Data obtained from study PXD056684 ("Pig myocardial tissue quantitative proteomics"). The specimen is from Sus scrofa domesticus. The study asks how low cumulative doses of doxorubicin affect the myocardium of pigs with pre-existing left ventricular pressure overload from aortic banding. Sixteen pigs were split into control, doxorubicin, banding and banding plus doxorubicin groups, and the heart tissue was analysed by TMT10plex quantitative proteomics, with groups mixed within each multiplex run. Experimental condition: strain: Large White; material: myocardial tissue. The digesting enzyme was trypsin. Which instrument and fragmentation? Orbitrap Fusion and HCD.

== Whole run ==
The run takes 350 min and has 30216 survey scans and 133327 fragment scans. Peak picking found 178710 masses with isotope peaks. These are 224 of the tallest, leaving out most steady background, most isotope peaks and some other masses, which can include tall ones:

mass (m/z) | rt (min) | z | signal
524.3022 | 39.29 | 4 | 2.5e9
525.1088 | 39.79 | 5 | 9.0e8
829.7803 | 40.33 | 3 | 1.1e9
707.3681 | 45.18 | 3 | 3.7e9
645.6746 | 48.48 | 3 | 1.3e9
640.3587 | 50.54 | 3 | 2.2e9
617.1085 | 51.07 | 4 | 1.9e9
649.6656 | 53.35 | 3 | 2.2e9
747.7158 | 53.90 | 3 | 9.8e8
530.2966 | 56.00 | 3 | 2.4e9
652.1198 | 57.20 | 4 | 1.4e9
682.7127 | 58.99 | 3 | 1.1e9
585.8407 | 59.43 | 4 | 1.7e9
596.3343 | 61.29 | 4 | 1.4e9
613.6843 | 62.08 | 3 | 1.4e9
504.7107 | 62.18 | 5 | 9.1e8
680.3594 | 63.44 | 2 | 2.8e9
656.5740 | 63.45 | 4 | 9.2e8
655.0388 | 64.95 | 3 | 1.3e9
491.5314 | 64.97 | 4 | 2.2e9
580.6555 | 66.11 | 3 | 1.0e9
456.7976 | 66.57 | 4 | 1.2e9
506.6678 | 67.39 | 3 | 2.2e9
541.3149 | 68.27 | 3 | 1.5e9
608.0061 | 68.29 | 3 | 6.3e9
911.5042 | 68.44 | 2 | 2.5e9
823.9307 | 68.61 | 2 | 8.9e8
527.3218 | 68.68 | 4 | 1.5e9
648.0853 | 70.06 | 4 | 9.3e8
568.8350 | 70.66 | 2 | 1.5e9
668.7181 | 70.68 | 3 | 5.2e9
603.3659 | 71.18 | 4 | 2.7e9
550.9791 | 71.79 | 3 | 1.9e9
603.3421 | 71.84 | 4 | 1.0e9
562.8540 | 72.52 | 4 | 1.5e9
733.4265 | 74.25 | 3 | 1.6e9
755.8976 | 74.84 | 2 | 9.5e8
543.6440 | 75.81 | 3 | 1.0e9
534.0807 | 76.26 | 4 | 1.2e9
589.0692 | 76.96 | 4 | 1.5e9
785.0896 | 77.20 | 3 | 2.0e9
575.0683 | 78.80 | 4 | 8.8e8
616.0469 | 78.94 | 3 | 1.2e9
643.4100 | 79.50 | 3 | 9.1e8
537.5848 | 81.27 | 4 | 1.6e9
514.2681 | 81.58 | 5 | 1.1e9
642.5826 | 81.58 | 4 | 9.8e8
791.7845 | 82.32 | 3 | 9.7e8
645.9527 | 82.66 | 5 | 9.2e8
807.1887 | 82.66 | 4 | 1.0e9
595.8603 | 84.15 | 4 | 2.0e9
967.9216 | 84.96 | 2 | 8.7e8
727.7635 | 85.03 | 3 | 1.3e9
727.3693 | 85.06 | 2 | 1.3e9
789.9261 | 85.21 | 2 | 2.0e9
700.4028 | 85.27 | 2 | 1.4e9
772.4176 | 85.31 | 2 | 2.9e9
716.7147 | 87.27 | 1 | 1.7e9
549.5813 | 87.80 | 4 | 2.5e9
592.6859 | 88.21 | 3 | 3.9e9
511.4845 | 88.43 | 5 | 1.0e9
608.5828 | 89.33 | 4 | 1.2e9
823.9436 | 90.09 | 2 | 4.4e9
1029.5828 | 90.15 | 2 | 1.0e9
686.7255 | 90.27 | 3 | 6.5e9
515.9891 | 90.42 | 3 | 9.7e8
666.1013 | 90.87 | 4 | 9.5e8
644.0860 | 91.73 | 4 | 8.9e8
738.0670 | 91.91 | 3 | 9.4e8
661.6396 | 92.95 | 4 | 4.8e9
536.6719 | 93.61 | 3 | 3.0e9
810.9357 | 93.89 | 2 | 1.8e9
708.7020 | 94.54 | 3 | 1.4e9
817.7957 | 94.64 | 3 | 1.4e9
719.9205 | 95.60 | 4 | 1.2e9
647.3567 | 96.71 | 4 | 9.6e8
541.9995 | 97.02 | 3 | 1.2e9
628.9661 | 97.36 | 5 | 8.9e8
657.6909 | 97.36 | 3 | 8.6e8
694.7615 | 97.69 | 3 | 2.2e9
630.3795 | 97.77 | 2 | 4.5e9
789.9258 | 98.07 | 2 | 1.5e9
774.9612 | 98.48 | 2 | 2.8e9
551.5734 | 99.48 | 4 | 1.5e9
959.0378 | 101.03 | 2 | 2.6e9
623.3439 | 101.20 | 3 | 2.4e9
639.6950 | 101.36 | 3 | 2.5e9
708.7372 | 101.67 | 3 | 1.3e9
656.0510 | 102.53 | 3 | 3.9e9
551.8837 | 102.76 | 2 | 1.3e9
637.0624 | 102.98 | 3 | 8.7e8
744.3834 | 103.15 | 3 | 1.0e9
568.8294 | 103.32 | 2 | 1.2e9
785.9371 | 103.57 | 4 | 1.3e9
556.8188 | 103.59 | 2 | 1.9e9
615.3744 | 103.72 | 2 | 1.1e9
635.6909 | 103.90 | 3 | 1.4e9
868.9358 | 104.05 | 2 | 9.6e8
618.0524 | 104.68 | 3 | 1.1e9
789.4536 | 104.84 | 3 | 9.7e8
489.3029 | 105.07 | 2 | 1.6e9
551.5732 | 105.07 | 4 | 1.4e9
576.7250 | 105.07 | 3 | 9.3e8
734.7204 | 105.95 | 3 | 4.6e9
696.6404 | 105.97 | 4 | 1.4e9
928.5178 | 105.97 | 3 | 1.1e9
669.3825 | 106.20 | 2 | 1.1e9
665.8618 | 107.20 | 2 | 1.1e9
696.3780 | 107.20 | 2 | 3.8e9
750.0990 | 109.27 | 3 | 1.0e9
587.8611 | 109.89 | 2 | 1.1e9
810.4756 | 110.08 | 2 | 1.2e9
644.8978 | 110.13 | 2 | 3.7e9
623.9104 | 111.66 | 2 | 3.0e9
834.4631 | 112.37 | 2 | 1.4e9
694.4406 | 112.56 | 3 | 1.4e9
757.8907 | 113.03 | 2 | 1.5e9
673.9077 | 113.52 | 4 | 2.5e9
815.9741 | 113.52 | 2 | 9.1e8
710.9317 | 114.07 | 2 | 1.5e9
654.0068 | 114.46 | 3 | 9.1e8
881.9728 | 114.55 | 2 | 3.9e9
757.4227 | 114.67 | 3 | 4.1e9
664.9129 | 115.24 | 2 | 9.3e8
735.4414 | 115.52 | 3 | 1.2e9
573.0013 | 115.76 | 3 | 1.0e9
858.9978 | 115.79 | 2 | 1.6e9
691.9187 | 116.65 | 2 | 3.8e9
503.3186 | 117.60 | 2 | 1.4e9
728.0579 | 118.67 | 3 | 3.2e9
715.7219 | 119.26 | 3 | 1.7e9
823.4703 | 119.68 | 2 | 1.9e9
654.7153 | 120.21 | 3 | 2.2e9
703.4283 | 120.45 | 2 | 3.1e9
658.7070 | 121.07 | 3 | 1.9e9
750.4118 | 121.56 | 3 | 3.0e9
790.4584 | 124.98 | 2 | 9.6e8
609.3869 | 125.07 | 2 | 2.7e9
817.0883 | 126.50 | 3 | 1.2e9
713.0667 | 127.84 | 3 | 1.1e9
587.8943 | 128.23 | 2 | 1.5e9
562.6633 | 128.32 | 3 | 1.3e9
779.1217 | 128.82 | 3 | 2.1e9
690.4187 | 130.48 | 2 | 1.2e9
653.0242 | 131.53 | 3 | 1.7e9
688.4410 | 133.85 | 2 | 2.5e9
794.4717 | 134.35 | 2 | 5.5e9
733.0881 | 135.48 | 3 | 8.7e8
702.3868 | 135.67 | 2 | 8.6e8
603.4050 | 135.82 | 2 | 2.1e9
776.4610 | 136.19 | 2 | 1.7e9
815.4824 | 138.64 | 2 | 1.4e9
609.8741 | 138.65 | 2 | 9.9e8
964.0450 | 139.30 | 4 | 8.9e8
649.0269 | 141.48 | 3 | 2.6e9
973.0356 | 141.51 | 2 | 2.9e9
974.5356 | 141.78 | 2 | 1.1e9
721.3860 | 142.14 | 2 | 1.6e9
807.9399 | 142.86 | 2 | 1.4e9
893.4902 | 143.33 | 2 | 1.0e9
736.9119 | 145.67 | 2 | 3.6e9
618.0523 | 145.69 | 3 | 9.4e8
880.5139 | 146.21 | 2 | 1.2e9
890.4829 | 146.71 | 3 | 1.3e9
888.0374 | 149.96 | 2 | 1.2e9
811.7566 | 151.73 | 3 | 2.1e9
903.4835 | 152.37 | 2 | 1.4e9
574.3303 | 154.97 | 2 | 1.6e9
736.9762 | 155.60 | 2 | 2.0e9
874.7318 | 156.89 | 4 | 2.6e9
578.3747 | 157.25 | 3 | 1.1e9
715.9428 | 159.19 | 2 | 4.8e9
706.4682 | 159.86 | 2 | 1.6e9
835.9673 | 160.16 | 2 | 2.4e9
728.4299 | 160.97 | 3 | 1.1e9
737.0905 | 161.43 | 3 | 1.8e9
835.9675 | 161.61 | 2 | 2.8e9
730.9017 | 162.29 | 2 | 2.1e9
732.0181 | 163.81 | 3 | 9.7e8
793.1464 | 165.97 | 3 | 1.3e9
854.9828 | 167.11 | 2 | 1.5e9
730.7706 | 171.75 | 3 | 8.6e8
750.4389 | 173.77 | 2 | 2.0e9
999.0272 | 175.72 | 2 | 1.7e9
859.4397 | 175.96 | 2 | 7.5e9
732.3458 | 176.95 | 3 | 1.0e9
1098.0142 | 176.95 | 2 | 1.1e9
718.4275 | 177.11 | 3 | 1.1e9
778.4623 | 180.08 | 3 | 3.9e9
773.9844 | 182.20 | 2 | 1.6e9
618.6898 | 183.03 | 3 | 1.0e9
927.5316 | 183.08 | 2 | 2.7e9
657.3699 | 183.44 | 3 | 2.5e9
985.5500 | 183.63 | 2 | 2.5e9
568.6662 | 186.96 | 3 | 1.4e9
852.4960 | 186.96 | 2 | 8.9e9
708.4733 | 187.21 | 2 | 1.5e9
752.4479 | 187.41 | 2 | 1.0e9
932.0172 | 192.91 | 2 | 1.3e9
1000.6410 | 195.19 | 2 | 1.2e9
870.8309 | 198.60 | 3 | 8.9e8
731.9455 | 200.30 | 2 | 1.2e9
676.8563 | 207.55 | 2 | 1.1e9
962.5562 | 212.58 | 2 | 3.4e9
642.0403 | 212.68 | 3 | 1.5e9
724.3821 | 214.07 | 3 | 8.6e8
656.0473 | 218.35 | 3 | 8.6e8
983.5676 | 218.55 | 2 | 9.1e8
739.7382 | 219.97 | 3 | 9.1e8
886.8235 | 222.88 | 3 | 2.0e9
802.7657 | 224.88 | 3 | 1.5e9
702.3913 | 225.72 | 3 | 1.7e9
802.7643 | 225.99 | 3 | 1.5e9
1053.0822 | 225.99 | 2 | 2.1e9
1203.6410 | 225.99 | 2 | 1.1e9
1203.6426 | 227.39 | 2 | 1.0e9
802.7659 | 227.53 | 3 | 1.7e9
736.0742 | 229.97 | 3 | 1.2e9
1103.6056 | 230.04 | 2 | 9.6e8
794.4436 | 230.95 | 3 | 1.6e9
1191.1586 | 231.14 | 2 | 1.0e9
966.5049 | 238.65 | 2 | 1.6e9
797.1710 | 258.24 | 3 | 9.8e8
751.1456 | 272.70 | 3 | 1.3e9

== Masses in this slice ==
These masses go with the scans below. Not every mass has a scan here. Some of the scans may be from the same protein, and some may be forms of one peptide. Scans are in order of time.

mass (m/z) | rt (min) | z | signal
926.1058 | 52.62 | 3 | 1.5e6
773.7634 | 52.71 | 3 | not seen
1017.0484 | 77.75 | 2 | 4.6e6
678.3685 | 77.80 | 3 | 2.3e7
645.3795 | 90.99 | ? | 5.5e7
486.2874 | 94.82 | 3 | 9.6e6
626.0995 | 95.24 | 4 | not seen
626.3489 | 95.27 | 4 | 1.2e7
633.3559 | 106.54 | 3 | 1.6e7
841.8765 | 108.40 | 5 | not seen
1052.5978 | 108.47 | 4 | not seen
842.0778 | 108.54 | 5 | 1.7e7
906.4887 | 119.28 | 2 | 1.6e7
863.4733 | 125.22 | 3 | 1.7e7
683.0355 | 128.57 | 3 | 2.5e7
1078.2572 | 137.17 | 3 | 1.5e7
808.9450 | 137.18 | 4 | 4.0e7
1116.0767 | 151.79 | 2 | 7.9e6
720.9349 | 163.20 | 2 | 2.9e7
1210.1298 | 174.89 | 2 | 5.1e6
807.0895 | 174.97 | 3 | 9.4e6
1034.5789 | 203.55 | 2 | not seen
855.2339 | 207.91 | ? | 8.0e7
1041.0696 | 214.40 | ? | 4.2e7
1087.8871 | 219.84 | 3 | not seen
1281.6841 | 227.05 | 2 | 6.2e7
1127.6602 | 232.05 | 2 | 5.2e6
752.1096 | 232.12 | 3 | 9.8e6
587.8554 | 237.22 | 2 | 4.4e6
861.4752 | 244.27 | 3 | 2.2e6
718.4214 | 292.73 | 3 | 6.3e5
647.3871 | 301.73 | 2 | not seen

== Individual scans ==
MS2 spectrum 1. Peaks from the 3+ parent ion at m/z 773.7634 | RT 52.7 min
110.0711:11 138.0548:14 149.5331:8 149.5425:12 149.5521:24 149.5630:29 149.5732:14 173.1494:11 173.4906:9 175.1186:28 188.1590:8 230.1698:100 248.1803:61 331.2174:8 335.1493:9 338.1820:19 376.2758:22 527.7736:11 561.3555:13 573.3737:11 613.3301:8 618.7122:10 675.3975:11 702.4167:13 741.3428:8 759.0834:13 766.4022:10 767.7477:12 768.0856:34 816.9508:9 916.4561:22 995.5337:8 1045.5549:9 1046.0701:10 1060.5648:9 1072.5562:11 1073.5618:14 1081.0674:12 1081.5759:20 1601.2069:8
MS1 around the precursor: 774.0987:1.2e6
Fragment ions: 376.2758 is y1, 561.3555 is y3, 675.3975 is y4, 573.3737 is y6++, 702.4167 is y8++, 816.9508 is y10++, 331.2174 is b1, 916.4561 is b6, 766.4022 is b9++, 768.0856 is p-NH3+++, 230.1698 is cleaved tag
Likeliest peptide: [TMT6plex]-TENLNDEEK[TMT6plex]LNNAK[TMT6plex] - 99%
Protein: Lymphocyte cytosolic protein 1 (LCP1, A0A4X1SET8)

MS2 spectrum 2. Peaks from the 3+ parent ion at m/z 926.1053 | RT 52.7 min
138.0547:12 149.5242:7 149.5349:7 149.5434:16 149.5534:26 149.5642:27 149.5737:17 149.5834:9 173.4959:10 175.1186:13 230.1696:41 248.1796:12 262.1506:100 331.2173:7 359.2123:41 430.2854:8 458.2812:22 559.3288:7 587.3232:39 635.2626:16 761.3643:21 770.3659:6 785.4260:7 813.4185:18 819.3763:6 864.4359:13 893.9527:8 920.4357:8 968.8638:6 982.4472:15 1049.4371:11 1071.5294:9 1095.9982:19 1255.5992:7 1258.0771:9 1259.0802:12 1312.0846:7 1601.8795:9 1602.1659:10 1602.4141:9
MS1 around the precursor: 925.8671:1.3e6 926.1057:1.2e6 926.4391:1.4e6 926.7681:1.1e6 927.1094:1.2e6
Fragment ions: 175.1186 is y1, 262.1506 is y2, 635.2626 is y5, 1049.4371 is y9, 761.3643 is y11++, 982.4472 is y15++, 359.2123 is b1, 458.2812 is b2, 587.3232 is b3, 813.4185 is b5, 1255.5992 is b9, 864.4359 is b11++, 1071.5294 is b15++, 1258.0771 is b18++, 331.2173 is a1, 430.2854 is a2, 559.3288 is a3, 785.4260 is a5, 920.4357 is p-NH3+++, 230.1696 is cleaved tag
Likeliest peptide: [TMT6plex]-EVEPEPTEDK[TMT6plex]DVEADEEDSR - 90%
Protein: Eukaryotic translation initiation factor 2 subunit 2 (A0A480KE17)

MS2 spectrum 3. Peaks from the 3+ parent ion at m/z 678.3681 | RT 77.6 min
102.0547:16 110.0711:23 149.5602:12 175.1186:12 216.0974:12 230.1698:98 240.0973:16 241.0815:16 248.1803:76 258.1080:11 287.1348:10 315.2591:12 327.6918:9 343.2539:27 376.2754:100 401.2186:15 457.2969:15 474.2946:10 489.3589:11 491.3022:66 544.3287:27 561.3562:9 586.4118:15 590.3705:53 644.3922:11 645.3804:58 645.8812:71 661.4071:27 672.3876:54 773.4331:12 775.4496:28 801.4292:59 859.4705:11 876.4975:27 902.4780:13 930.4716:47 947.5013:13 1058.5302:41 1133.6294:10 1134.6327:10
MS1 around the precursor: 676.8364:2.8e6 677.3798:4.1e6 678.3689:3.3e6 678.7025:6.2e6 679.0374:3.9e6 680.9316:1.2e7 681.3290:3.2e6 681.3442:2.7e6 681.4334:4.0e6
Fragment ions: 376.2754 is y1, 491.3022 is y2, 590.3705 is y3, 661.4071 is y4, 775.4496 is y5, 876.4975 is y6, 343.2539 is b1, 457.2969 is b3, 544.3287 is b4, 672.3876 is b5, 801.4292 is b6, 930.4716 is b7, 1058.5302 is b8, 859.4705 is y6-NH3, 315.2591 is a1, 644.3922 is a5, 773.4331 is a6, 902.4780 is a7, 216.0974 is internal SQ, 240.0973 is internal QE-H2O, 258.1080 is internal QE, 287.1348 is internal TNA, 102.0547 is immonium E, 230.1698 is cleaved tag
Likeliest peptide: [TMT6plex]-LGGSQEEQVTNAVDK[TMT6plex] - 99%
Protein: Transaldolase (TALDO1, Q29593)

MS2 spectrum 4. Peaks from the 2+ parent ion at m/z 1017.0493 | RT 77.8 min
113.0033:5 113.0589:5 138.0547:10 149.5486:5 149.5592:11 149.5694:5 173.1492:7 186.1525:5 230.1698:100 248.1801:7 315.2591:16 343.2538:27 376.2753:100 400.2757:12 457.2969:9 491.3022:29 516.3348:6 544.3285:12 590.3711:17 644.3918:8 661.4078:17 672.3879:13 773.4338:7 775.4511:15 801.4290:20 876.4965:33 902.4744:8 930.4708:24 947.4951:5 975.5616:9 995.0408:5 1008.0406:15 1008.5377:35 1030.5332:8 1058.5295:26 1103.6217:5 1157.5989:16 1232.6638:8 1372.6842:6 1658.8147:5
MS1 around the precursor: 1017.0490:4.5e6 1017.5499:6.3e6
The same neutral mass as scan 3, at another charge and at about the same time. Shared peaks include that scan's b7, b8, y1, y2, y3, y4, y5 and y6.
Fragment ions: 376.2753 is y1, 491.3022 is y2, 590.3711 is y3, 661.4078 is y4, 775.4511 is y5, 876.4965 is y6, 975.5616 is y7, 1103.6217 is y8, 1232.6638 is y9, 343.2538 is b1, 400.2757 is b2, 457.2969 is b3, 544.3285 is b4, 672.3879 is b5, 801.4290 is b6, 930.4708 is b7, 1058.5295 is b8, 1157.5989 is b9, 1372.6842 is b11, 315.2591 is a1, 516.3348 is a4, 644.3918 is a5, 773.4338 is a6, 902.4744 is a7, 1030.5332 is a8, 1008.0406 is p-H2O++, 1008.5377 is p-NH3++, 230.1698 is cleaved tag
Likeliest peptide: [TMT6plex]-LGGSQEEQVTNAVDK[TMT6plex] - 99%
Protein: Transaldolase (TALDO1, Q29593)

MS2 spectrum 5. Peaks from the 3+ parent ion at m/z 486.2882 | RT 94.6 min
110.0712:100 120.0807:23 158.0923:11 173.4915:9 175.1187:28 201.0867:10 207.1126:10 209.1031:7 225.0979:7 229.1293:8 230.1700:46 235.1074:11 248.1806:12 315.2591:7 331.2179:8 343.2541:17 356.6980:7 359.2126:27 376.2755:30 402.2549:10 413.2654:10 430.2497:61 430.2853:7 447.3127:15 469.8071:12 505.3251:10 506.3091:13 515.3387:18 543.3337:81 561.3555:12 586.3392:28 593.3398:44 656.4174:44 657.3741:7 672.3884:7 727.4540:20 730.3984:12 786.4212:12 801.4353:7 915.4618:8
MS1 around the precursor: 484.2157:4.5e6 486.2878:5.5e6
Fragment ions: 175.1187 is y1, 506.3091 is y4, 593.3398 is y5, 730.3984 is y6, 801.4353 is y7, 359.2126 is b1, 430.2497 is b2, 543.3337 is b3, 656.4174 is b4, 727.4540 is b5, 158.0923 is y1-NH3, 229.1293 is y2-NH3, 356.6980 is y6-H2O++, 331.2179 is a1, 402.2549 is a2, 515.3387 is a3, 207.1126 is internal SF-CO, 209.1031 is internal AH, 225.0979 is internal HS, 235.1074 is internal SF, 110.0712 is immonium H, 120.0807 is immonium F, 230.1700 is cleaved tag
Likeliest peptide: [TMT6plex]-EALLAHSFLAR - 99%
Protein: Transmembrane protein 143 (TMEM143, A0A4X1W0R6)

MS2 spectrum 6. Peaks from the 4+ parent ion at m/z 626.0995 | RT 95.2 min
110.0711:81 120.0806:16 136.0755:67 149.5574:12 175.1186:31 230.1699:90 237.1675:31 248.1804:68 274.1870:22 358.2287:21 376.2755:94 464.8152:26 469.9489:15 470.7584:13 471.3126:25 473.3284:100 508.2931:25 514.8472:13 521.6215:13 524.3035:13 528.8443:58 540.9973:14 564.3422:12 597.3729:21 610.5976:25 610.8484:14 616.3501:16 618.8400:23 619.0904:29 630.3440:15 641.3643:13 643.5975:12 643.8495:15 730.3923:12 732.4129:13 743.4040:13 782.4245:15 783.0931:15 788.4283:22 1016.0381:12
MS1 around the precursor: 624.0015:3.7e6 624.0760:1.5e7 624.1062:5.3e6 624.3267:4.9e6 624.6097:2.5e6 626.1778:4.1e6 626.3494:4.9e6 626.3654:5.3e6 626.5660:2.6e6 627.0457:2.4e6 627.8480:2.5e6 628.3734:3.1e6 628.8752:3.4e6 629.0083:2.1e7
Fragment ions: 175.1186 is y1, 274.1870 is y2, 524.3035 is y7++, 630.3440 is y9++, 521.6215 is y11+++, 1016.0381 is y15++, 358.2287 is b1, 471.3126 is b2, 743.4040 is b15+++, 120.0806 is immonium F, 230.1699 is cleaved tag
Likeliest peptide: [TMT6plex]-QIPLEEFRPDSAK[TMT6plex]EEVR - 90%
Protein: Torsin-1A-interacting protein 1 (TOR1AIP1, A0A0B8RS71)

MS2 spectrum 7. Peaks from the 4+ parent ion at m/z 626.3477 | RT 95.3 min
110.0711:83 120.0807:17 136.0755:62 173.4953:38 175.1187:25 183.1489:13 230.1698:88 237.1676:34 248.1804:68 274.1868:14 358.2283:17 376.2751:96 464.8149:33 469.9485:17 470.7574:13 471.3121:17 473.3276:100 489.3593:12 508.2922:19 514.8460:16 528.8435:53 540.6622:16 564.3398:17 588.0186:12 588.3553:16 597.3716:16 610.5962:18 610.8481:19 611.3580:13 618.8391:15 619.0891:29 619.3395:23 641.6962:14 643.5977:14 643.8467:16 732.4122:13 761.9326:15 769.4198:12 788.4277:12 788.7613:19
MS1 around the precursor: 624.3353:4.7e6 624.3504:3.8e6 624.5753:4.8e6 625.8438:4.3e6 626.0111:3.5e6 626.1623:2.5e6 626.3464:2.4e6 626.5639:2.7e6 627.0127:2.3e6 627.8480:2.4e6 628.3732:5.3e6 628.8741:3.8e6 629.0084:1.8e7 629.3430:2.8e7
Fragment ions: 175.1187 is y1, 274.1868 is y2, 358.2283 is b1, 471.3121 is b2, 120.0807 is immonium F, 230.1698 is cleaved tag
Likeliest peptide: [TMT6plex]-QIPLEEFRPDSAK[TMT6plex]EEVR as its M+1 isotope - 40% or [TMT6plex]-HPQGPLRQHGAVGRHHHVPR - 15%
Protein: Torsin-1A-interacting protein 1 (TOR1AIP1, A0A0B8RS71), if the peptide is right

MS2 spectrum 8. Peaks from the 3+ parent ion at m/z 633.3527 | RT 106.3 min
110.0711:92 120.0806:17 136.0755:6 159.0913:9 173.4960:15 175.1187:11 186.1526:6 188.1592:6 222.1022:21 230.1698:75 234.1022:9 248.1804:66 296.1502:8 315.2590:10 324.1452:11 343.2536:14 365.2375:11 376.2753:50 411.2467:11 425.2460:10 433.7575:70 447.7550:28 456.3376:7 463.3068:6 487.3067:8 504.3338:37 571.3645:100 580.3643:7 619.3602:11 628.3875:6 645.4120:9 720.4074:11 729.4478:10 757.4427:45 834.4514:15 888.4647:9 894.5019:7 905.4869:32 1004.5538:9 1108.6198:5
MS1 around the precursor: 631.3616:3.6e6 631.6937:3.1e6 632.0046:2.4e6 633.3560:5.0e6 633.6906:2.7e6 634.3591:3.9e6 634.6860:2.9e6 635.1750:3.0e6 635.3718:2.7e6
Fragment ions: 376.2753 is y1, 504.3338 is y2, 619.3602 is y3, 720.4074 is y4, 834.4514 is y5, 905.4869 is y6, 1004.5538 is y7, 343.2536 is b1, 456.3376 is b2, 571.3645 is b3, 757.4427 is b4, 894.5019 is b5, 447.7550 is b5++, 487.3067 is y2-NH3, 888.4647 is y6-NH3, 315.2590 is a1, 729.4478 is a4, 296.1502 is internal WH-CO, 324.1452 is internal WH, 110.0711 is immonium H, 159.0913 is immonium W, 230.1698 is cleaved tag
Likeliest peptide: [TMT6plex]-ILDWHVANTDQK[TMT6plex] - 90%
Protein: Transaldolase (TALDO1, Q29593)

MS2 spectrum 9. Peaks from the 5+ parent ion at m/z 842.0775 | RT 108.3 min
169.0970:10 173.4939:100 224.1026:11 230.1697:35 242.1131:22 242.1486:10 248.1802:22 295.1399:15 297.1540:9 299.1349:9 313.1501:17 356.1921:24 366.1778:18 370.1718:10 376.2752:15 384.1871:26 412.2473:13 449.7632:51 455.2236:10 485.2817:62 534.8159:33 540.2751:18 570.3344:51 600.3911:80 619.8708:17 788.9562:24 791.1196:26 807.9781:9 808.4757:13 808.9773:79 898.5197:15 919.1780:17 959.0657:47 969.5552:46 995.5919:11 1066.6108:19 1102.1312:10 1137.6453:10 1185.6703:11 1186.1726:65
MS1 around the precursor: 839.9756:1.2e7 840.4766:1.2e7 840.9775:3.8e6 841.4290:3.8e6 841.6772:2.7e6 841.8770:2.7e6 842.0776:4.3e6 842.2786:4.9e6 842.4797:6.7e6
Fragment ions: 376.2752 is y1, 959.0657 is y11++, 1066.6108 is y14++, 1102.1312 is y15++, 1137.6453 is y16++, 1186.1726 is y17++, 791.1196 is y17+++, 600.3911 is b4, 898.5197 is b8, 969.5552 is b9, 224.1026 is internal PSG-H2O, 242.1131 is internal PSG, 242.1486 is internal AVA, 297.1540 is internal AAPG, 299.1349 is internal PSGG, 313.1501 is internal APGS, 370.1718 is internal PSGGA, 384.1871 is internal PGSAA, 455.2236 is internal PAAGSA, 230.1697 is cleaved tag
Likeliest peptide: [TMT6plex]-LASVPSGGAVAVAAAPGSAAPAAGSAPAAAEEK[TMT6plex]K[TMT6plex]EEK[TMT6plex] as its M+1 isotope - 90%
Protein: Large ribosomal subunit protein P2 (A0A480VEA4)

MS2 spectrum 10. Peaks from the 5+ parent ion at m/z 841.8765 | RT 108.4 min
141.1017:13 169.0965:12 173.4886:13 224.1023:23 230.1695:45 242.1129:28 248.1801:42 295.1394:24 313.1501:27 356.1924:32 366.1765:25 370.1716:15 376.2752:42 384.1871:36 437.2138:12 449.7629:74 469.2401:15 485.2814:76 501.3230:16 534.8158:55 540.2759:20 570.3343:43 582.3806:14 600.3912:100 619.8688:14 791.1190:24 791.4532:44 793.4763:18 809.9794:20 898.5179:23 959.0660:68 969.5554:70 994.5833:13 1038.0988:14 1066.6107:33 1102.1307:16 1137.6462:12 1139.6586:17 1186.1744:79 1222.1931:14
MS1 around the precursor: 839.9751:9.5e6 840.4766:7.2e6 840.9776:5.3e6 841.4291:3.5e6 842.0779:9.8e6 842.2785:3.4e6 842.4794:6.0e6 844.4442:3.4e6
Fragment ions: 376.2752 is y1, 959.0660 is y11++, 994.5833 is y12++, 1038.0988 is y13++, 1066.6107 is y14++, 1102.1307 is y15++, 1137.6462 is y16++, 1186.1744 is y17++, 791.1190 is y17+++, 501.3230 is b3, 600.3912 is b4, 898.5179 is b8, 969.5554 is b9, 1139.6586 is b11, 582.3806 is b4-H2O, 141.1017 is internal AP-CO, 169.0965 is internal AP, 224.1023 is internal PSG-H2O, 242.1129 is internal PSG, 313.1501 is internal APGS, 370.1716 is internal PSGGA, 384.1871 is internal PGSAA, 469.2401 is internal PSGGAV, 230.1695 is cleaved tag, 791.4532 is y17+++ 13C
Likeliest peptide: [TMT6plex]-LASVPSGGAVAVAAAPGSAAPAAGSAPAAAEEK[TMT6plex]K[TMT6plex]EEK[TMT6plex] - 90%
Protein: Large ribosomal subunit protein P2 (A0A480VEA4)

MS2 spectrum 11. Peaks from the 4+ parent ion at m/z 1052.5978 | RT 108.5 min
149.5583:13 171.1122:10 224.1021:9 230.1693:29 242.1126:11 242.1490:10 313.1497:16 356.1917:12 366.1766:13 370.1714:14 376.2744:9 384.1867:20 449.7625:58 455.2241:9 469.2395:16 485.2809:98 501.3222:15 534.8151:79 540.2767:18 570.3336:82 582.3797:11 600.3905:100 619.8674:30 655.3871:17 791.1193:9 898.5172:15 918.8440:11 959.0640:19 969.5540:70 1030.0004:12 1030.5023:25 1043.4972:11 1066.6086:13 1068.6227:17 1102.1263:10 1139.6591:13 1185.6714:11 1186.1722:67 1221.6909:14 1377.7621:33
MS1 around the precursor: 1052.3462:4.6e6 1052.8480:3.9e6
Fragment ions: 376.2744 is y1, 959.0640 is y11++, 1066.6086 is y14++, 1102.1263 is y15++, 1186.1722 is y17++, 791.1193 is y17+++, 1221.6909 is y18++, 1377.7621 is y22++, 918.8440 is y22+++, 501.3222 is b3, 600.3905 is b4, 898.5172 is b8, 969.5540 is b9, 1068.6227 is b10, 1139.6591 is b11, 582.3797 is b4-H2O, 171.1122 is internal AV, 224.1021 is internal PSG-H2O, 242.1126 is internal PSG, 242.1490 is internal AVA, 313.1497 is internal APGS, 370.1714 is internal PSGGA, 384.1867 is internal PGSAA, 455.2241 is internal PAAGSA, 469.2395 is internal PSGGAV, 230.1693 is cleaved tag
Likeliest peptide: [TMT6plex]-LASVPSGGAVAVAAAPGSAAPAAGSAPAAAEEK[TMT6plex]K[TMT6plex]EEK[TMT6plex] as its M+2 isotope - 90%
Protein: Large ribosomal subunit protein P2 (A0A480VEA4)

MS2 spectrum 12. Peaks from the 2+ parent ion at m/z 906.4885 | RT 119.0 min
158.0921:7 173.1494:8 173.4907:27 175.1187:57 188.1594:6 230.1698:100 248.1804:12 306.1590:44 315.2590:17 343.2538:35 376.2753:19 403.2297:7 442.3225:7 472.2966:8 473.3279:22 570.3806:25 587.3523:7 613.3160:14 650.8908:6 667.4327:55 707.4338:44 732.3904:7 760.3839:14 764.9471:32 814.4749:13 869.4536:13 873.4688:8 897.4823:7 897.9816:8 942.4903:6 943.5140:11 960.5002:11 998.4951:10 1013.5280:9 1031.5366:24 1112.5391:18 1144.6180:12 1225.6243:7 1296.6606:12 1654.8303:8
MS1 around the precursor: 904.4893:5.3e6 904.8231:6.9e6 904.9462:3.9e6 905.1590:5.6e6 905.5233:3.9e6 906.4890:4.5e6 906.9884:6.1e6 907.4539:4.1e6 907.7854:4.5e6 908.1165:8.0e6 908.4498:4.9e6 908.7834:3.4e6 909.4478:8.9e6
Fragment ions: nothing assigned
Likeliest peptide: not identified

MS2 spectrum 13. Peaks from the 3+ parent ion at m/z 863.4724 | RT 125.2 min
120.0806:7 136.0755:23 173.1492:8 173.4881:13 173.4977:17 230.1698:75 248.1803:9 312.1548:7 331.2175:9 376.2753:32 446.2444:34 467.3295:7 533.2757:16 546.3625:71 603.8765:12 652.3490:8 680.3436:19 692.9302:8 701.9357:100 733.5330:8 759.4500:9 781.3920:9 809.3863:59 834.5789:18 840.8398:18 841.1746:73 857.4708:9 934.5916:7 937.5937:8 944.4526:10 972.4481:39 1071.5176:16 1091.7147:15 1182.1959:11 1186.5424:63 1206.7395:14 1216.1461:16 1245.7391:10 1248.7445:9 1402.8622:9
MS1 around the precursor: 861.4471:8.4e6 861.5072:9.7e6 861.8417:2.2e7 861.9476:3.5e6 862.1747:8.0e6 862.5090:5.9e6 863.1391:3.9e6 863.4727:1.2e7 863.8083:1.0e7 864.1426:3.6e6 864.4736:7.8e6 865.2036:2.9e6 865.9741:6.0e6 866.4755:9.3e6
Fragment ions: 376.2753 is y1, 733.5330 is y2, 834.5789 is y3, 467.3295 is y4++, 1091.7147 is y6, 546.3625 is y6++, 1206.7395 is y7, 603.8765 is y7++, 1402.8622 is y9, 701.9357 is y9++, 759.4500 is y10++, 331.2175 is b1, 446.2444 is b2, 533.2757 is b3, 680.3436 is b4, 809.3863 is b5, 972.4481 is b6, 1071.5176 is b7, 1186.5424 is b8, 692.9302 is y9-H2O++, 652.3490 is a4, 781.3920 is a5, 944.4526 is a6, 857.4708 is p-H2O+++, 312.1548 is internal VDP, 120.0806 is immonium F, 136.0755 is immonium Y, 230.1698 is cleaved tag
Likeliest peptide: [TMT6plex]-TDSFEYVDPVDGTVTK[TMT6plex]K[TMT6plex] - 99%
Protein: Phosphoglucomutase 5 (A0A8D1KPQ3)

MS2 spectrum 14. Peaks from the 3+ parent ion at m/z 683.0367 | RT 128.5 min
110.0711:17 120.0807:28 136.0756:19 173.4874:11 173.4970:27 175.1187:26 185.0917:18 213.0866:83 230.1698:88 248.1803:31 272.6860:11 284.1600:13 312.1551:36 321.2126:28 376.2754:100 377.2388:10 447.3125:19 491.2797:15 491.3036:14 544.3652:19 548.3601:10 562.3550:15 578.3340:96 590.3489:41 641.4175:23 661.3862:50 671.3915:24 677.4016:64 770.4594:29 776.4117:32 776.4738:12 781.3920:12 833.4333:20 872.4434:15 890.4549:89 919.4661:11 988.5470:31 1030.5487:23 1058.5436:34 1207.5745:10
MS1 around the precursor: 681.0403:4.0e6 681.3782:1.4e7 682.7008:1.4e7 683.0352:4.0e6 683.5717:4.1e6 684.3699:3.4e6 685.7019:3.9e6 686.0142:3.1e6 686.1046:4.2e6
Fragment ions: 376.2754 is y1, 491.3036 is y2, 578.3340 is y3, 677.4016 is y4, 776.4738 is y5, 988.5470 is y7, 377.2388 is b1, 491.2797 is b2, 590.3489 is b3, 661.3862 is b4, 776.4117 is b5, 833.4333 is b6, 890.4549 is b7, 1058.5436 is b9, 872.4434 is b7-H2O, 562.3550 is a3, 1030.5487 is a9, 185.0917 is internal PD-CO, 213.0866 is internal PD, 312.1551 is internal PDV, 120.0807 is immonium F, 230.1698 is cleaved tag
Likeliest peptide: [TMT6plex]-FNVAN[Deamidated]GGPAPDVVSDK[TMT6plex] as its M+1 isotope - 90%
Protein: Phosphoglucomutase 5 (A0A8D1KPQ3)

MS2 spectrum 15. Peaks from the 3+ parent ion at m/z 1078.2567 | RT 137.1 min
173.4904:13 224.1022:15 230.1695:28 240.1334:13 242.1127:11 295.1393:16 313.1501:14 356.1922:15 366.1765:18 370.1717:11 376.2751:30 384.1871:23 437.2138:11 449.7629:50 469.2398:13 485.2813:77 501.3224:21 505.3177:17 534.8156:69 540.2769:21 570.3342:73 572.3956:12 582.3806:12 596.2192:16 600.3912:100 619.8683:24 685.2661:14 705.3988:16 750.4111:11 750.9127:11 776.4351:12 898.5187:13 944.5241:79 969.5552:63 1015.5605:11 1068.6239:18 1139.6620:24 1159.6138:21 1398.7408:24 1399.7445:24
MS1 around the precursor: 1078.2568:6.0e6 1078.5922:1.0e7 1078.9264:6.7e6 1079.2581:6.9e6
Compared with scan 10, this peptide measures about 972.60 Da lighter. Recurring here: scan 10's b3, b4, b8, b9, b11 and y1.
Fragment ions: 376.2751 is y1, 505.3177 is y2, 705.3988 is y4, 776.4351 is y5, 944.5241 is y7, 1015.5605 is y8, 1159.6138 is y10, 1398.7408 is y13, 501.3224 is b3, 600.3912 is b4, 898.5187 is b8, 969.5552 is b9, 1068.6239 is b10, 1139.6620 is b11, 582.3806 is b4-H2O, 572.3956 is a4, 224.1022 is internal PSG-H2O, 240.1334 is internal AAP, 242.1127 is internal PSG, 313.1501 is internal APGS, 370.1717 is internal PSGGA, 384.1871 is internal PGSAA, 469.2398 is internal PSGGAV, 230.1695 is cleaved tag, 1399.7445 is y13 13C
Likeliest peptide: [TMT6plex]-LASVPSGGAVAVAAAPGSAAPAAGSAPAAAEEK[TMT6plex] - 90%
Protein: Large ribosomal subunit protein P2 (A0A480VEA4)

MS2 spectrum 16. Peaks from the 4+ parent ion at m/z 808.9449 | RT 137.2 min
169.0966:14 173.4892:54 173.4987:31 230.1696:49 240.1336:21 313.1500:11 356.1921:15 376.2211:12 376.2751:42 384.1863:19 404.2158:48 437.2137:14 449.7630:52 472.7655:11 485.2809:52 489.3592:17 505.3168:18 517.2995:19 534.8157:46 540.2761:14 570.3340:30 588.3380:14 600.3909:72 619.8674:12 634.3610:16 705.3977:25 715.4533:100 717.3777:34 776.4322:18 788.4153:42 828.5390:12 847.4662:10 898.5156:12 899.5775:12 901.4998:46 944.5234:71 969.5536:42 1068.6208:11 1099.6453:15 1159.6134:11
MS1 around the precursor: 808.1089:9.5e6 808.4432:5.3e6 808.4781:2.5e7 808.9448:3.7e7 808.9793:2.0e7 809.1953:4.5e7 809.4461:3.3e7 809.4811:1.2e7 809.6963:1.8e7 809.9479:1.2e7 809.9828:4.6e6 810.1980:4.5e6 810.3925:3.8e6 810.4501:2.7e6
Same neutral mass as scan 15, at another charge and at about the same time. Shared peaks include scan 15's b9, b10, y1, y2, y4, y5, y7 and y10.
Fragment ions: 376.2751 is y1, 505.3168 is y2, 634.3610 is y3, 705.3977 is y4, 776.4322 is y5, 847.4662 is y6, 944.5234 is y7, 472.7655 is y7++, 1159.6134 is y10, 600.3909 is b4, 898.5156 is b8, 969.5536 is b9, 1068.6208 is b10, 240.1336 is internal AAP, 313.1500 is internal APGS, 384.1863 is internal PGSAA, 230.1696 is cleaved tag
Likeliest peptide: [TMT6plex]-LASVPSGGAVAVAAAPGSAAPAAGSAPAAAEEK[TMT6plex] - 90%
Protein: Large ribosomal subunit protein P2 (A0A480VEA4)

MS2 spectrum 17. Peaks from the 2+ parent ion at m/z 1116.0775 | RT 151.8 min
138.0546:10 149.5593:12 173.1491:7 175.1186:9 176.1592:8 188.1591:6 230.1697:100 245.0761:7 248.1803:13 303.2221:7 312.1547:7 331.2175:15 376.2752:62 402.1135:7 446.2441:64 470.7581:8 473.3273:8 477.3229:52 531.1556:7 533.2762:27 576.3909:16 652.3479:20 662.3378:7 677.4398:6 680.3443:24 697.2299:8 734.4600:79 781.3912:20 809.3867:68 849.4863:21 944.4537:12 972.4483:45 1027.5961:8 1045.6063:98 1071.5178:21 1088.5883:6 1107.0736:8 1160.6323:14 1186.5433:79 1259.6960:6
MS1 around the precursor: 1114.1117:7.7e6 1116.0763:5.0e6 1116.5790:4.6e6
Compared with scan 13, the neutral mass is about 357.25 Da lighter. Recurring here: scan 13's b2, b3, b4, b5, b6, b7, b8 and y1. Shifted by that mass: that scan's y3 to 477.3229 (y2 here), y6 to 734.4600 (y5 here), y7 to 849.4863 (y6 here), y9 to 1045.6063 (y8 here).
Fragment ions: 376.2752 is y1, 477.3229 is y2, 576.3909 is y3, 677.4398 is y4, 734.4600 is y5, 849.4863 is y6, 1045.6063 is y8, 1160.6323 is y9, 1259.6960 is y10, 331.2175 is b1, 446.2441 is b2, 533.2762 is b3, 680.3443 is b4, 809.3867 is b5, 972.4483 is b6, 1071.5178 is b7, 1186.5433 is b8, 1027.5961 is y8-H2O, 662.3378 is b4-H2O, 303.2221 is a1, 652.3479 is a4, 781.3912 is a5, 944.4537 is a6, 1107.0736 is p-H2O++, 312.1547 is internal VDP, 230.1697 is cleaved tag
Likeliest peptide: [TMT6plex]-TDSFEYVDPVDGTVTK[TMT6plex] - 99%
Protein: Phosphoglucomutase 5 (A0A8D1KPQ3)

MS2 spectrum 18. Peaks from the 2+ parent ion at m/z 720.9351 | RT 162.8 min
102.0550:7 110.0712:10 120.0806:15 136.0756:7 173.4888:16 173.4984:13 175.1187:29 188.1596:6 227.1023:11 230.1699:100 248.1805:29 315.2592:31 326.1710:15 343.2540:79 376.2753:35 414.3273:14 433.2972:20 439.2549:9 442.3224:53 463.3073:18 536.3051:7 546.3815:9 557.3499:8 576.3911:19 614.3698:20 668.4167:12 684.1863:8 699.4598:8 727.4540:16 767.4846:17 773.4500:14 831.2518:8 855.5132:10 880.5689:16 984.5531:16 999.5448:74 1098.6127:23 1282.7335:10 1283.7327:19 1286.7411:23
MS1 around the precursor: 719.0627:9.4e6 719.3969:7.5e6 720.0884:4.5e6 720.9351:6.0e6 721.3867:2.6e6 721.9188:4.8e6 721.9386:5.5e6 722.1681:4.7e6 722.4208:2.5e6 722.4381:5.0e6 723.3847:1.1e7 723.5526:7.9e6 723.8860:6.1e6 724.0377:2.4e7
Fragment ions: 175.1187 is y1, 773.4500 is y7, 999.5448 is y9, 1098.6127 is y10, 343.2540 is b1, 442.3224 is b2, 668.4167 is b4, 767.4846 is b5, 880.5689 is b6, 315.2592 is a1, 414.3273 is a2, 227.1023 is internal PE, 326.1710 is internal VPE, 439.2549 is internal PEVL, 102.0550 is immonium E, 230.1699 is cleaved tag
Likeliest peptide: [TMT6plex]-LVPEVLLSGER - 99%
Protein: Integrin alpha-7 (A0A480J1R5)

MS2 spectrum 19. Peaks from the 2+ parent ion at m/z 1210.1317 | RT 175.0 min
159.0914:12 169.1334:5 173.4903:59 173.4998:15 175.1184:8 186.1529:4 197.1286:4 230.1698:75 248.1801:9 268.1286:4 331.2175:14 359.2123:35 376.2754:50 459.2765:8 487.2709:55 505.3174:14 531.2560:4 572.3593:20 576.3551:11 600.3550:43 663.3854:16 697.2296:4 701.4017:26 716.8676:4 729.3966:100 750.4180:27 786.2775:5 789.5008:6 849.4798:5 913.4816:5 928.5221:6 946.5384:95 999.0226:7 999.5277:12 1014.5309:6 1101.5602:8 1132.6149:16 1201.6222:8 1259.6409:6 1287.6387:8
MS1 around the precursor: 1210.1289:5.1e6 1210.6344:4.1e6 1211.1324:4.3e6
Fragment ions: 376.2754 is y1, 505.3174 is y2, 576.3551 is y3, 663.3854 is y4, 750.4180 is y5, 849.4798 is y6, 946.5384 is y7, 1132.6149 is y8, 359.2123 is b1, 487.2709 is b2, 600.3550 is b3, 729.3966 is b4, 913.4816 is b6, 1014.5309 is b7, 1101.5602 is b8, 1287.6387 is b9, 928.5221 is y7-H2O, 331.2175 is a1, 459.2765 is a2, 572.3593 is a3, 701.4017 is a4, 1259.6409 is a9, 1201.6222 is p-NH3++, 169.1334 is internal PV-CO, 197.1286 is internal PV, 159.0914 is immonium W, 230.1698 is cleaved tag
Likeliest peptide: [TMT6plex]-EQLEPSTSWWPVSSAEK[TMT6plex] - 99%
Protein: Integrin alpha-7 (A0A480J1R5)

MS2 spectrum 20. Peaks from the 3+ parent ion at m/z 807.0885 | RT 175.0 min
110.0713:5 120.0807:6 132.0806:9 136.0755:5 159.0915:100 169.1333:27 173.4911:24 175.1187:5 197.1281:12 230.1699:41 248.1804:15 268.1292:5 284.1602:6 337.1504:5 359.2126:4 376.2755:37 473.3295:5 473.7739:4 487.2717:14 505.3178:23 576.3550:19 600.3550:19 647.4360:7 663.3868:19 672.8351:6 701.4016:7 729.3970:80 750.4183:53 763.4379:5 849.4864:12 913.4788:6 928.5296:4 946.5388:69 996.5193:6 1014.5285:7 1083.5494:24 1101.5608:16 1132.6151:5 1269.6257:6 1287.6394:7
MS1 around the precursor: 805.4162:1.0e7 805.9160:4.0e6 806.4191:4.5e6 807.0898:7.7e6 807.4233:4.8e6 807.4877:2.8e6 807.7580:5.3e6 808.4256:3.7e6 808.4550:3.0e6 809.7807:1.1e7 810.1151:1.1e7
Same neutral mass as scan 19, in a different charge state and at about the same time. Shared peaks include scan 19's y1, y2, y3, y4, y5, y6, y7 and y8.
Fragment ions: 376.2755 is y1, 505.3178 is y2, 576.3550 is y3, 663.3868 is y4, 750.4183 is y5, 849.4864 is y6, 946.5388 is y7, 473.7739 is y7++, 1132.6151 is y8, 359.2126 is b1, 487.2717 is b2, 600.3550 is b3, 729.3970 is b4, 913.4788 is b6, 1014.5285 is b7, 1101.5608 is b8, 1287.6394 is b9, 928.5296 is y7-H2O, 996.5193 is b7-H2O, 1083.5494 is b8-H2O, 1269.6257 is b9-H2O, 701.4016 is a4, 169.1333 is internal PV-CO, 197.1281 is internal PV, 284.1602 is internal PVS, 159.0915 is immonium W, 230.1699 is cleaved tag
Likeliest peptide: [TMT6plex]-EQLEPSTSWWPVSSAEK[TMT6plex] - 99%
Protein: Integrin alpha-7 (A0A480J1R5)

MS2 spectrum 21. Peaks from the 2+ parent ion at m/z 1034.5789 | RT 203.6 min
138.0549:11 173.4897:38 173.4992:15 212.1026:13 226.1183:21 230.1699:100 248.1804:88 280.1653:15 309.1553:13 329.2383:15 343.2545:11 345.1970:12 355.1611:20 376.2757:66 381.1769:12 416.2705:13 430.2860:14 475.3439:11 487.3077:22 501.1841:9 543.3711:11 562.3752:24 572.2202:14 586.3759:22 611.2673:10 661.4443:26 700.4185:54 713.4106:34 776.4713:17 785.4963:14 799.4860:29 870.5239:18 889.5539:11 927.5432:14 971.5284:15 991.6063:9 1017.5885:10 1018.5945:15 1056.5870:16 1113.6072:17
Fragment ions: 376.2757 is y1, 343.2545 is b1, 430.2860 is b2, 543.3711 is b3, 785.4963 is b5, 230.1699 is cleaved tag
Likeliest peptide: [TMT6plex]-LSLLELGC[Carbamidomethyl]GTGTNFK[TMT6plex] - 90%
Protein: Methyltransferase like 7A (METTL7A, A0A0B8RSL6)

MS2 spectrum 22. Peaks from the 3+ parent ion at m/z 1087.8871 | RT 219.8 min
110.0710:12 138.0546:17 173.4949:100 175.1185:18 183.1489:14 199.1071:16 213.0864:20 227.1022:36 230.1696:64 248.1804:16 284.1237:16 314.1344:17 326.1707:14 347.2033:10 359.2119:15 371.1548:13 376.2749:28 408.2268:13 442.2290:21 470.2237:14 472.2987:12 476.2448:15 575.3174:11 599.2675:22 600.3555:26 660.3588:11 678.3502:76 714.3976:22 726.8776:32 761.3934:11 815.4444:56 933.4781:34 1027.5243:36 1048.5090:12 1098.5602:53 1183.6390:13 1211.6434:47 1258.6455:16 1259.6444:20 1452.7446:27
Fragment ions: 175.1185 is y1, 347.2033 is y3, 476.2448 is y4, 575.3174 is y5, 761.3934 is y6, 933.4781 is y8, 1048.5090 is y9, 1258.6455 is y11, 678.3502 is y12++, 1452.7446 is y13, 726.8776 is y13++, 359.2119 is b1, 472.2987 is b2, 600.3555 is b3, 714.3976 is b4, 815.4444 is b5, 1027.5243 is b7, 1098.5602 is b8, 1211.6434 is b9, 199.1071 is internal TP, 213.0864 is internal PD, 227.1022 is internal PE, 284.1237 is internal PDA, 314.1344 is internal TPD, 326.1707 is internal VEP, 371.1548 is internal PESG, 470.2237 is internal PESGV, 599.2675 is internal PESGVE, 230.1696 is cleaved tag, 1259.6444 is y11 13C
Likeliest peptide: [TMT6plex]-ELQNTPDAIPESGVEPPPLDTAWVEATR - 99%
Protein: COP9 signalosome complex subunit 1 (GPS1, A0A0B8RSV6)

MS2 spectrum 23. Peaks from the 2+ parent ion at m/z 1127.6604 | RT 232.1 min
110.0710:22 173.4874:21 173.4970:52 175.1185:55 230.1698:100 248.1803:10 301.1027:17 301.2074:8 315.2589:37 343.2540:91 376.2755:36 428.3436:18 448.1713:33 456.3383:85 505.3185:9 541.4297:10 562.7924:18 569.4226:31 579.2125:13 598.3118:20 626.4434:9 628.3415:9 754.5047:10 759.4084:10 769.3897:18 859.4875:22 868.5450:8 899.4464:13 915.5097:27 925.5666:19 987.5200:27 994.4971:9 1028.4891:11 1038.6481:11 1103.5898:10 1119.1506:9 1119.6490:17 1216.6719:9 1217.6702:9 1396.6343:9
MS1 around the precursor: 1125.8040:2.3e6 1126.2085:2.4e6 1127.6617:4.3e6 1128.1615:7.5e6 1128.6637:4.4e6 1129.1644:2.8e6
Fragment ions: 175.1185 is y1, 915.5097 is y8, 1103.5898 is y10, 1216.6719 is y11, 343.2540 is b1, 456.3383 is b2, 569.4226 is b3, 626.4434 is b4, 754.5047 is b5, 868.5450 is b6, 925.5666 is b7, 1038.6481 is b8, 315.2589 is a1, 428.3436 is a2, 541.4297 is a3, 1119.1506 is p-NH3++, 230.1698 is cleaved tag, 1119.6490 is p-NH3++ 13C, 1217.6702 is y11 13C
Likeliest peptide: [TMT6plex]-LIIGQNGILSTPAVSC[Carbamidomethyl]IIR - 99%
Protein: Phosphoglucomutase 5 (A0A8D1KPQ3)

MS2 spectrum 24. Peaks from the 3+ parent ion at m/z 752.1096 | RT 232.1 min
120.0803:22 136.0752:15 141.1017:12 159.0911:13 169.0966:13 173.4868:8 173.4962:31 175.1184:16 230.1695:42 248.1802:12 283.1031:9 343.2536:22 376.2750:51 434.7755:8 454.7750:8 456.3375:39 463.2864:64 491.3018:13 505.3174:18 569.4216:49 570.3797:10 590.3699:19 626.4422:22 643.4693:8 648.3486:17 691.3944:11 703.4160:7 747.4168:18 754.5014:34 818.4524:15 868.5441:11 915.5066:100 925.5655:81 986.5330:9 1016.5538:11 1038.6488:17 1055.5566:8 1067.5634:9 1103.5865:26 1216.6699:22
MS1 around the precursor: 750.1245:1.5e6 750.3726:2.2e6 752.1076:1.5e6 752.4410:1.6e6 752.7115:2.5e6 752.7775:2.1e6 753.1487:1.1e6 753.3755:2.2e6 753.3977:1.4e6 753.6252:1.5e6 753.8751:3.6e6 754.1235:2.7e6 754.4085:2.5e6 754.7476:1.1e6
Same neutral mass as scan 23, at another charge and at about the same time. The peaks in common include scan 23's b5, b6, b7, b8, y1, y8, y10 and y11.
Fragment ions: 175.1184 is y1, 648.3486 is y5, 747.4168 is y6, 818.4524 is y7, 915.5066 is y8, 1016.5538 is y9, 1103.5865 is y10, 1216.6699 is y11, 343.2536 is b1, 456.3375 is b2, 569.4216 is b3, 626.4422 is b4, 754.5014 is b5, 868.5441 is b6, 925.5655 is b7, 1038.6488 is b8, 141.1017 is internal PA-CO, 169.0966 is internal PA, 230.1695 is cleaved tag
Likeliest peptide: [TMT6plex]-LIIGQNGILSTPAVSC[Carbamidomethyl]IIR - 99%
Protein: Phosphoglucomutase 5 (A0A8D1KPQ3)

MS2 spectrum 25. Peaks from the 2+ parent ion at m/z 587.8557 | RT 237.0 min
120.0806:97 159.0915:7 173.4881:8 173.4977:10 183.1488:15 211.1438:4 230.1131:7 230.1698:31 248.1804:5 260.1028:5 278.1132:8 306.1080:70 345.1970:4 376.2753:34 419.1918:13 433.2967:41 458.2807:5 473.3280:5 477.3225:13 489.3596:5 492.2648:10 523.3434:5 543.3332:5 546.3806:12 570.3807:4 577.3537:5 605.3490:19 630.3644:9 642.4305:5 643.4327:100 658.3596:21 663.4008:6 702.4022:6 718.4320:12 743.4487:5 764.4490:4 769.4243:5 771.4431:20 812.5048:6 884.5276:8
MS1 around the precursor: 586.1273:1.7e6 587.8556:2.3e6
Fragment ions: nothing assigned
Likeliest peptide: not identified

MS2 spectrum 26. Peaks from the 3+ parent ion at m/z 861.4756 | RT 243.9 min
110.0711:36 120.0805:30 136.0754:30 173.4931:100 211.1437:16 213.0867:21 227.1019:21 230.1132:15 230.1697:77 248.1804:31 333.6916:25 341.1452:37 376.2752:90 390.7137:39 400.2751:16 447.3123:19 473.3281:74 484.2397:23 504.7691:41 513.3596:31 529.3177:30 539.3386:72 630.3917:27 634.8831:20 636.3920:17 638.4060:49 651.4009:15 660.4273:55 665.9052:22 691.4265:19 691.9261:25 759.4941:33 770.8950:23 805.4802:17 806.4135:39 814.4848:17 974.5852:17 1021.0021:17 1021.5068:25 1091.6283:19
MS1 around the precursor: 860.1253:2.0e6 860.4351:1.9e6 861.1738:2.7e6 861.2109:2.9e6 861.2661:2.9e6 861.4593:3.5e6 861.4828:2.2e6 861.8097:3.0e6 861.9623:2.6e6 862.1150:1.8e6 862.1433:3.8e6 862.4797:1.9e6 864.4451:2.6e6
Fragment ions: 376.2752 is y1, 539.3386 is y2, 638.4060 is y3, 1091.6283 is y7, 400.2751 is b2, 513.3596 is b3, 660.4273 is b4, 759.4941 is b5, 974.5852 is b7, 341.1452 is internal PDQ, 120.0805 is immonium F, 136.0754 is immonium Y, 230.1697 is cleaved tag
Likeliest peptide: [TMT6plex]-GLLFVTNIDSSDPDQLVYK[TMT6plex] - 99%
Protein: Integrin alpha-7 (A0A480J1R5)

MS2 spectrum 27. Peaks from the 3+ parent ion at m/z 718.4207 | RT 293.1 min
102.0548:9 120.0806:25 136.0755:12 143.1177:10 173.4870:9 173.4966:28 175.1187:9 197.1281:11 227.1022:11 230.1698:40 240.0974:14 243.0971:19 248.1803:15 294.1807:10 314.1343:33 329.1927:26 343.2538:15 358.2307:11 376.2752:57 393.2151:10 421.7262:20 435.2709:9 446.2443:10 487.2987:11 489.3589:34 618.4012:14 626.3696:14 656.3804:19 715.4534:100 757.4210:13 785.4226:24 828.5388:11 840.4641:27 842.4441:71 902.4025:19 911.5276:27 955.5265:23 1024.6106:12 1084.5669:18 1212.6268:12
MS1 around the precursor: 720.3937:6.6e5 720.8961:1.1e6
Fragment ions: 376.2752 is y1, 489.3589 is y2, 618.4012 is y3, 715.4534 is y4, 358.2307 is y4++, 828.5388 is y5, 446.2443 is b2, 656.3804 is b4, 785.4226 is b5, 842.4441 is b6, 955.5265 is b7, 1084.5669 is b8, 1212.6268 is b9, 227.1022 is internal PE, 102.0548 is immonium E, 230.1698 is cleaved tag
Likeliest peptide: [TMT6plex]-DTPLEGLEQLLPELK[TMT6plex] - 99%
Protein: Transmembrane protein 143 (TMEM143, A0A4X1W0R6)

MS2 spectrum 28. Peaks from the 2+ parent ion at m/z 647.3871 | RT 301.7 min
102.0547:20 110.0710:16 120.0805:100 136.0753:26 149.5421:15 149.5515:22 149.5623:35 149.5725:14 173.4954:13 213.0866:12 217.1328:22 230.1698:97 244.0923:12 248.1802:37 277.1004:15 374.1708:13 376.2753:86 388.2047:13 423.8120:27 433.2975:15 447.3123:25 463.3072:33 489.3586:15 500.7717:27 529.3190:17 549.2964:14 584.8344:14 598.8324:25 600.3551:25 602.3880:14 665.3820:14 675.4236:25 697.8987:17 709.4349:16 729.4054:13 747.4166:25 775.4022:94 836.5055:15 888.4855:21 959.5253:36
Fragment ions: nothing assigned
Likeliest peptide: unassigned

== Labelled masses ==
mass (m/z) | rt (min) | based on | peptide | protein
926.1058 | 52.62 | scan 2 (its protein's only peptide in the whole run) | [TMT6plex]-EVEPEPTEDK[TMT6plex]DVEADEEDSR | Eukaryotic translation initiation factor 2 subunit 2 (A0A480KE17) (rests on one peptide)
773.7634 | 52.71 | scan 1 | [TMT6plex]-TENLNDEEK[TMT6plex]LNNAK[TMT6plex] | LCP1
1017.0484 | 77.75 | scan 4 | [TMT6plex]-LGGSQEEQVTNAVDK[TMT6plex] | TALDO1
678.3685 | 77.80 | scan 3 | [TMT6plex]-LGGSQEEQVTNAVDK[TMT6plex] | TALDO1
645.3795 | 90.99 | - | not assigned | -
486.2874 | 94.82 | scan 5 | [TMT6plex]-EALLAHSFLAR | TMEM143
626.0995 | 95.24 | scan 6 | [TMT6plex]-QIPLEEFRPDSAK[TMT6plex]EEVR | TOR1AIP1
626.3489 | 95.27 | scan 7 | [TMT6plex]-QIPLEEFRPDSAK[TMT6plex]EEVR as its M+1 isotope (only a guess) | TOR1AIP1, if the peptide is right
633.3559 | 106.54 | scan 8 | [TMT6plex]-ILDWHVANTDQK[TMT6plex] | TALDO1
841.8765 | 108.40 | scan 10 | [TMT6plex]-LASVPSGGAVAVAAAPGSAAPAAGSAPAAAEEK[TMT6plex]K[TMT6plex]EEK[TMT6plex] | Large ribosomal subunit protein P2 (A0A480VEA4)
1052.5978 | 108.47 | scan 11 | [TMT6plex]-LASVPSGGAVAVAAAPGSAAPAAGSAPAAAEEK[TMT6plex]K[TMT6plex]EEK[TMT6plex] as its M+2 isotope | Large ribosomal subunit protein P2 (A0A480VEA4)
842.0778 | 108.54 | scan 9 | [TMT6plex]-LASVPSGGAVAVAAAPGSAAPAAGSAPAAAEEK[TMT6plex]K[TMT6plex]EEK[TMT6plex] as its M+1 isotope | Large ribosomal subunit protein P2 (A0A480VEA4)
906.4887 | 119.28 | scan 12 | not assigned | -
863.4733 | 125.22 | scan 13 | [TMT6plex]-TDSFEYVDPVDGTVTK[TMT6plex]K[TMT6plex] | Phosphoglucomutase 5 (A0A8D1KPQ3)
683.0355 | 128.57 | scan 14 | [TMT6plex]-FNVAN[Deamidated]GGPAPDVVSDK[TMT6plex] as its M+1 isotope | Phosphoglucomutase 5 (A0A8D1KPQ3)
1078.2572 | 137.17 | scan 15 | [TMT6plex]-LASVPSGGAVAVAAAPGSAAPAAGSAPAAAEEK[TMT6plex] | Large ribosomal subunit protein P2 (A0A480VEA4)
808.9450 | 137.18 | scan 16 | [TMT6plex]-LASVPSGGAVAVAAAPGSAAPAAGSAPAAAEEK[TMT6plex] | Large ribosomal subunit protein P2 (A0A480VEA4)
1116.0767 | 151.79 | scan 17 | [TMT6plex]-TDSFEYVDPVDGTVTK[TMT6plex] | Phosphoglucomutase 5 (A0A8D1KPQ3)
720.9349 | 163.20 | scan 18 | [TMT6plex]-LVPEVLLSGER | Integrin alpha-7 (A0A480J1R5)
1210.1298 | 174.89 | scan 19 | [TMT6plex]-EQLEPSTSWWPVSSAEK[TMT6plex] | Integrin alpha-7 (A0A480J1R5)
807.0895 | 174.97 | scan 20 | [TMT6plex]-EQLEPSTSWWPVSSAEK[TMT6plex] | Integrin alpha-7 (A0A480J1R5)
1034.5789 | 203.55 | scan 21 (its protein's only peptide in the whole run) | [TMT6plex]-LSLLELGC[Carbamidomethyl]GTGTNFK[TMT6plex] | METTL7A (rests on one peptide)
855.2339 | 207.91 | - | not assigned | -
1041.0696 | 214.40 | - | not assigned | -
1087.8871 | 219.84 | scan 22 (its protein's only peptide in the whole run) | [TMT6plex]-ELQNTPDAIPESGVEPPPLDTAWVEATR | GPS1 (rests on one peptide)
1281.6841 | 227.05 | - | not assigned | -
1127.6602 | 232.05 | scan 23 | [TMT6plex]-LIIGQNGILSTPAVSC[Carbamidomethyl]IIR | Phosphoglucomutase 5 (A0A8D1KPQ3)
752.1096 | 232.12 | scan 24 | [TMT6plex]-LIIGQNGILSTPAVSC[Carbamidomethyl]IIR | Phosphoglucomutase 5 (A0A8D1KPQ3)
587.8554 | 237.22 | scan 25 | not assigned | -
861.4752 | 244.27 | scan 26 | [TMT6plex]-GLLFVTNIDSSDPDQLVYK[TMT6plex] | Integrin alpha-7 (A0A480J1R5)
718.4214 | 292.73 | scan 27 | [TMT6plex]-DTPLEGLEQLLPELK[TMT6plex] | TMEM143
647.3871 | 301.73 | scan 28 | not assigned | -

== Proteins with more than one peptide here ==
- Scans 3, 4 and 8: 2 peptides of Transaldolase (TALDO1, Q29593). These scans cover residues 72-86 and 193-204 of its 337 residues.
- Scans 5 and 27: 2 peptides of Transmembrane protein 143 (TMEM143, A0A4X1W0R6). These scans cover residues 333-347 and 445-455 of its 534 residues.
- Scans 9, 10, 11, 15 and 16: 2 peptides of Large ribosomal subunit protein P2 (A0A480VEA4). These scans cover residues 141-177 of its 194 residues.
- Scans 13, 14, 17, 23 and 24: 4 peptides of Phosphoglucomutase 5 (A0A8D1KPQ3). These scans cover residues 91-109, 136-151 and 476-492 of its 595 residues.
- Scans 18, 19, 20 and 26: 3 peptides of Integrin alpha-7 (A0A480J1R5). These scans cover residues 363-381, 444-454 and 1065-1081 of its 1278 residues.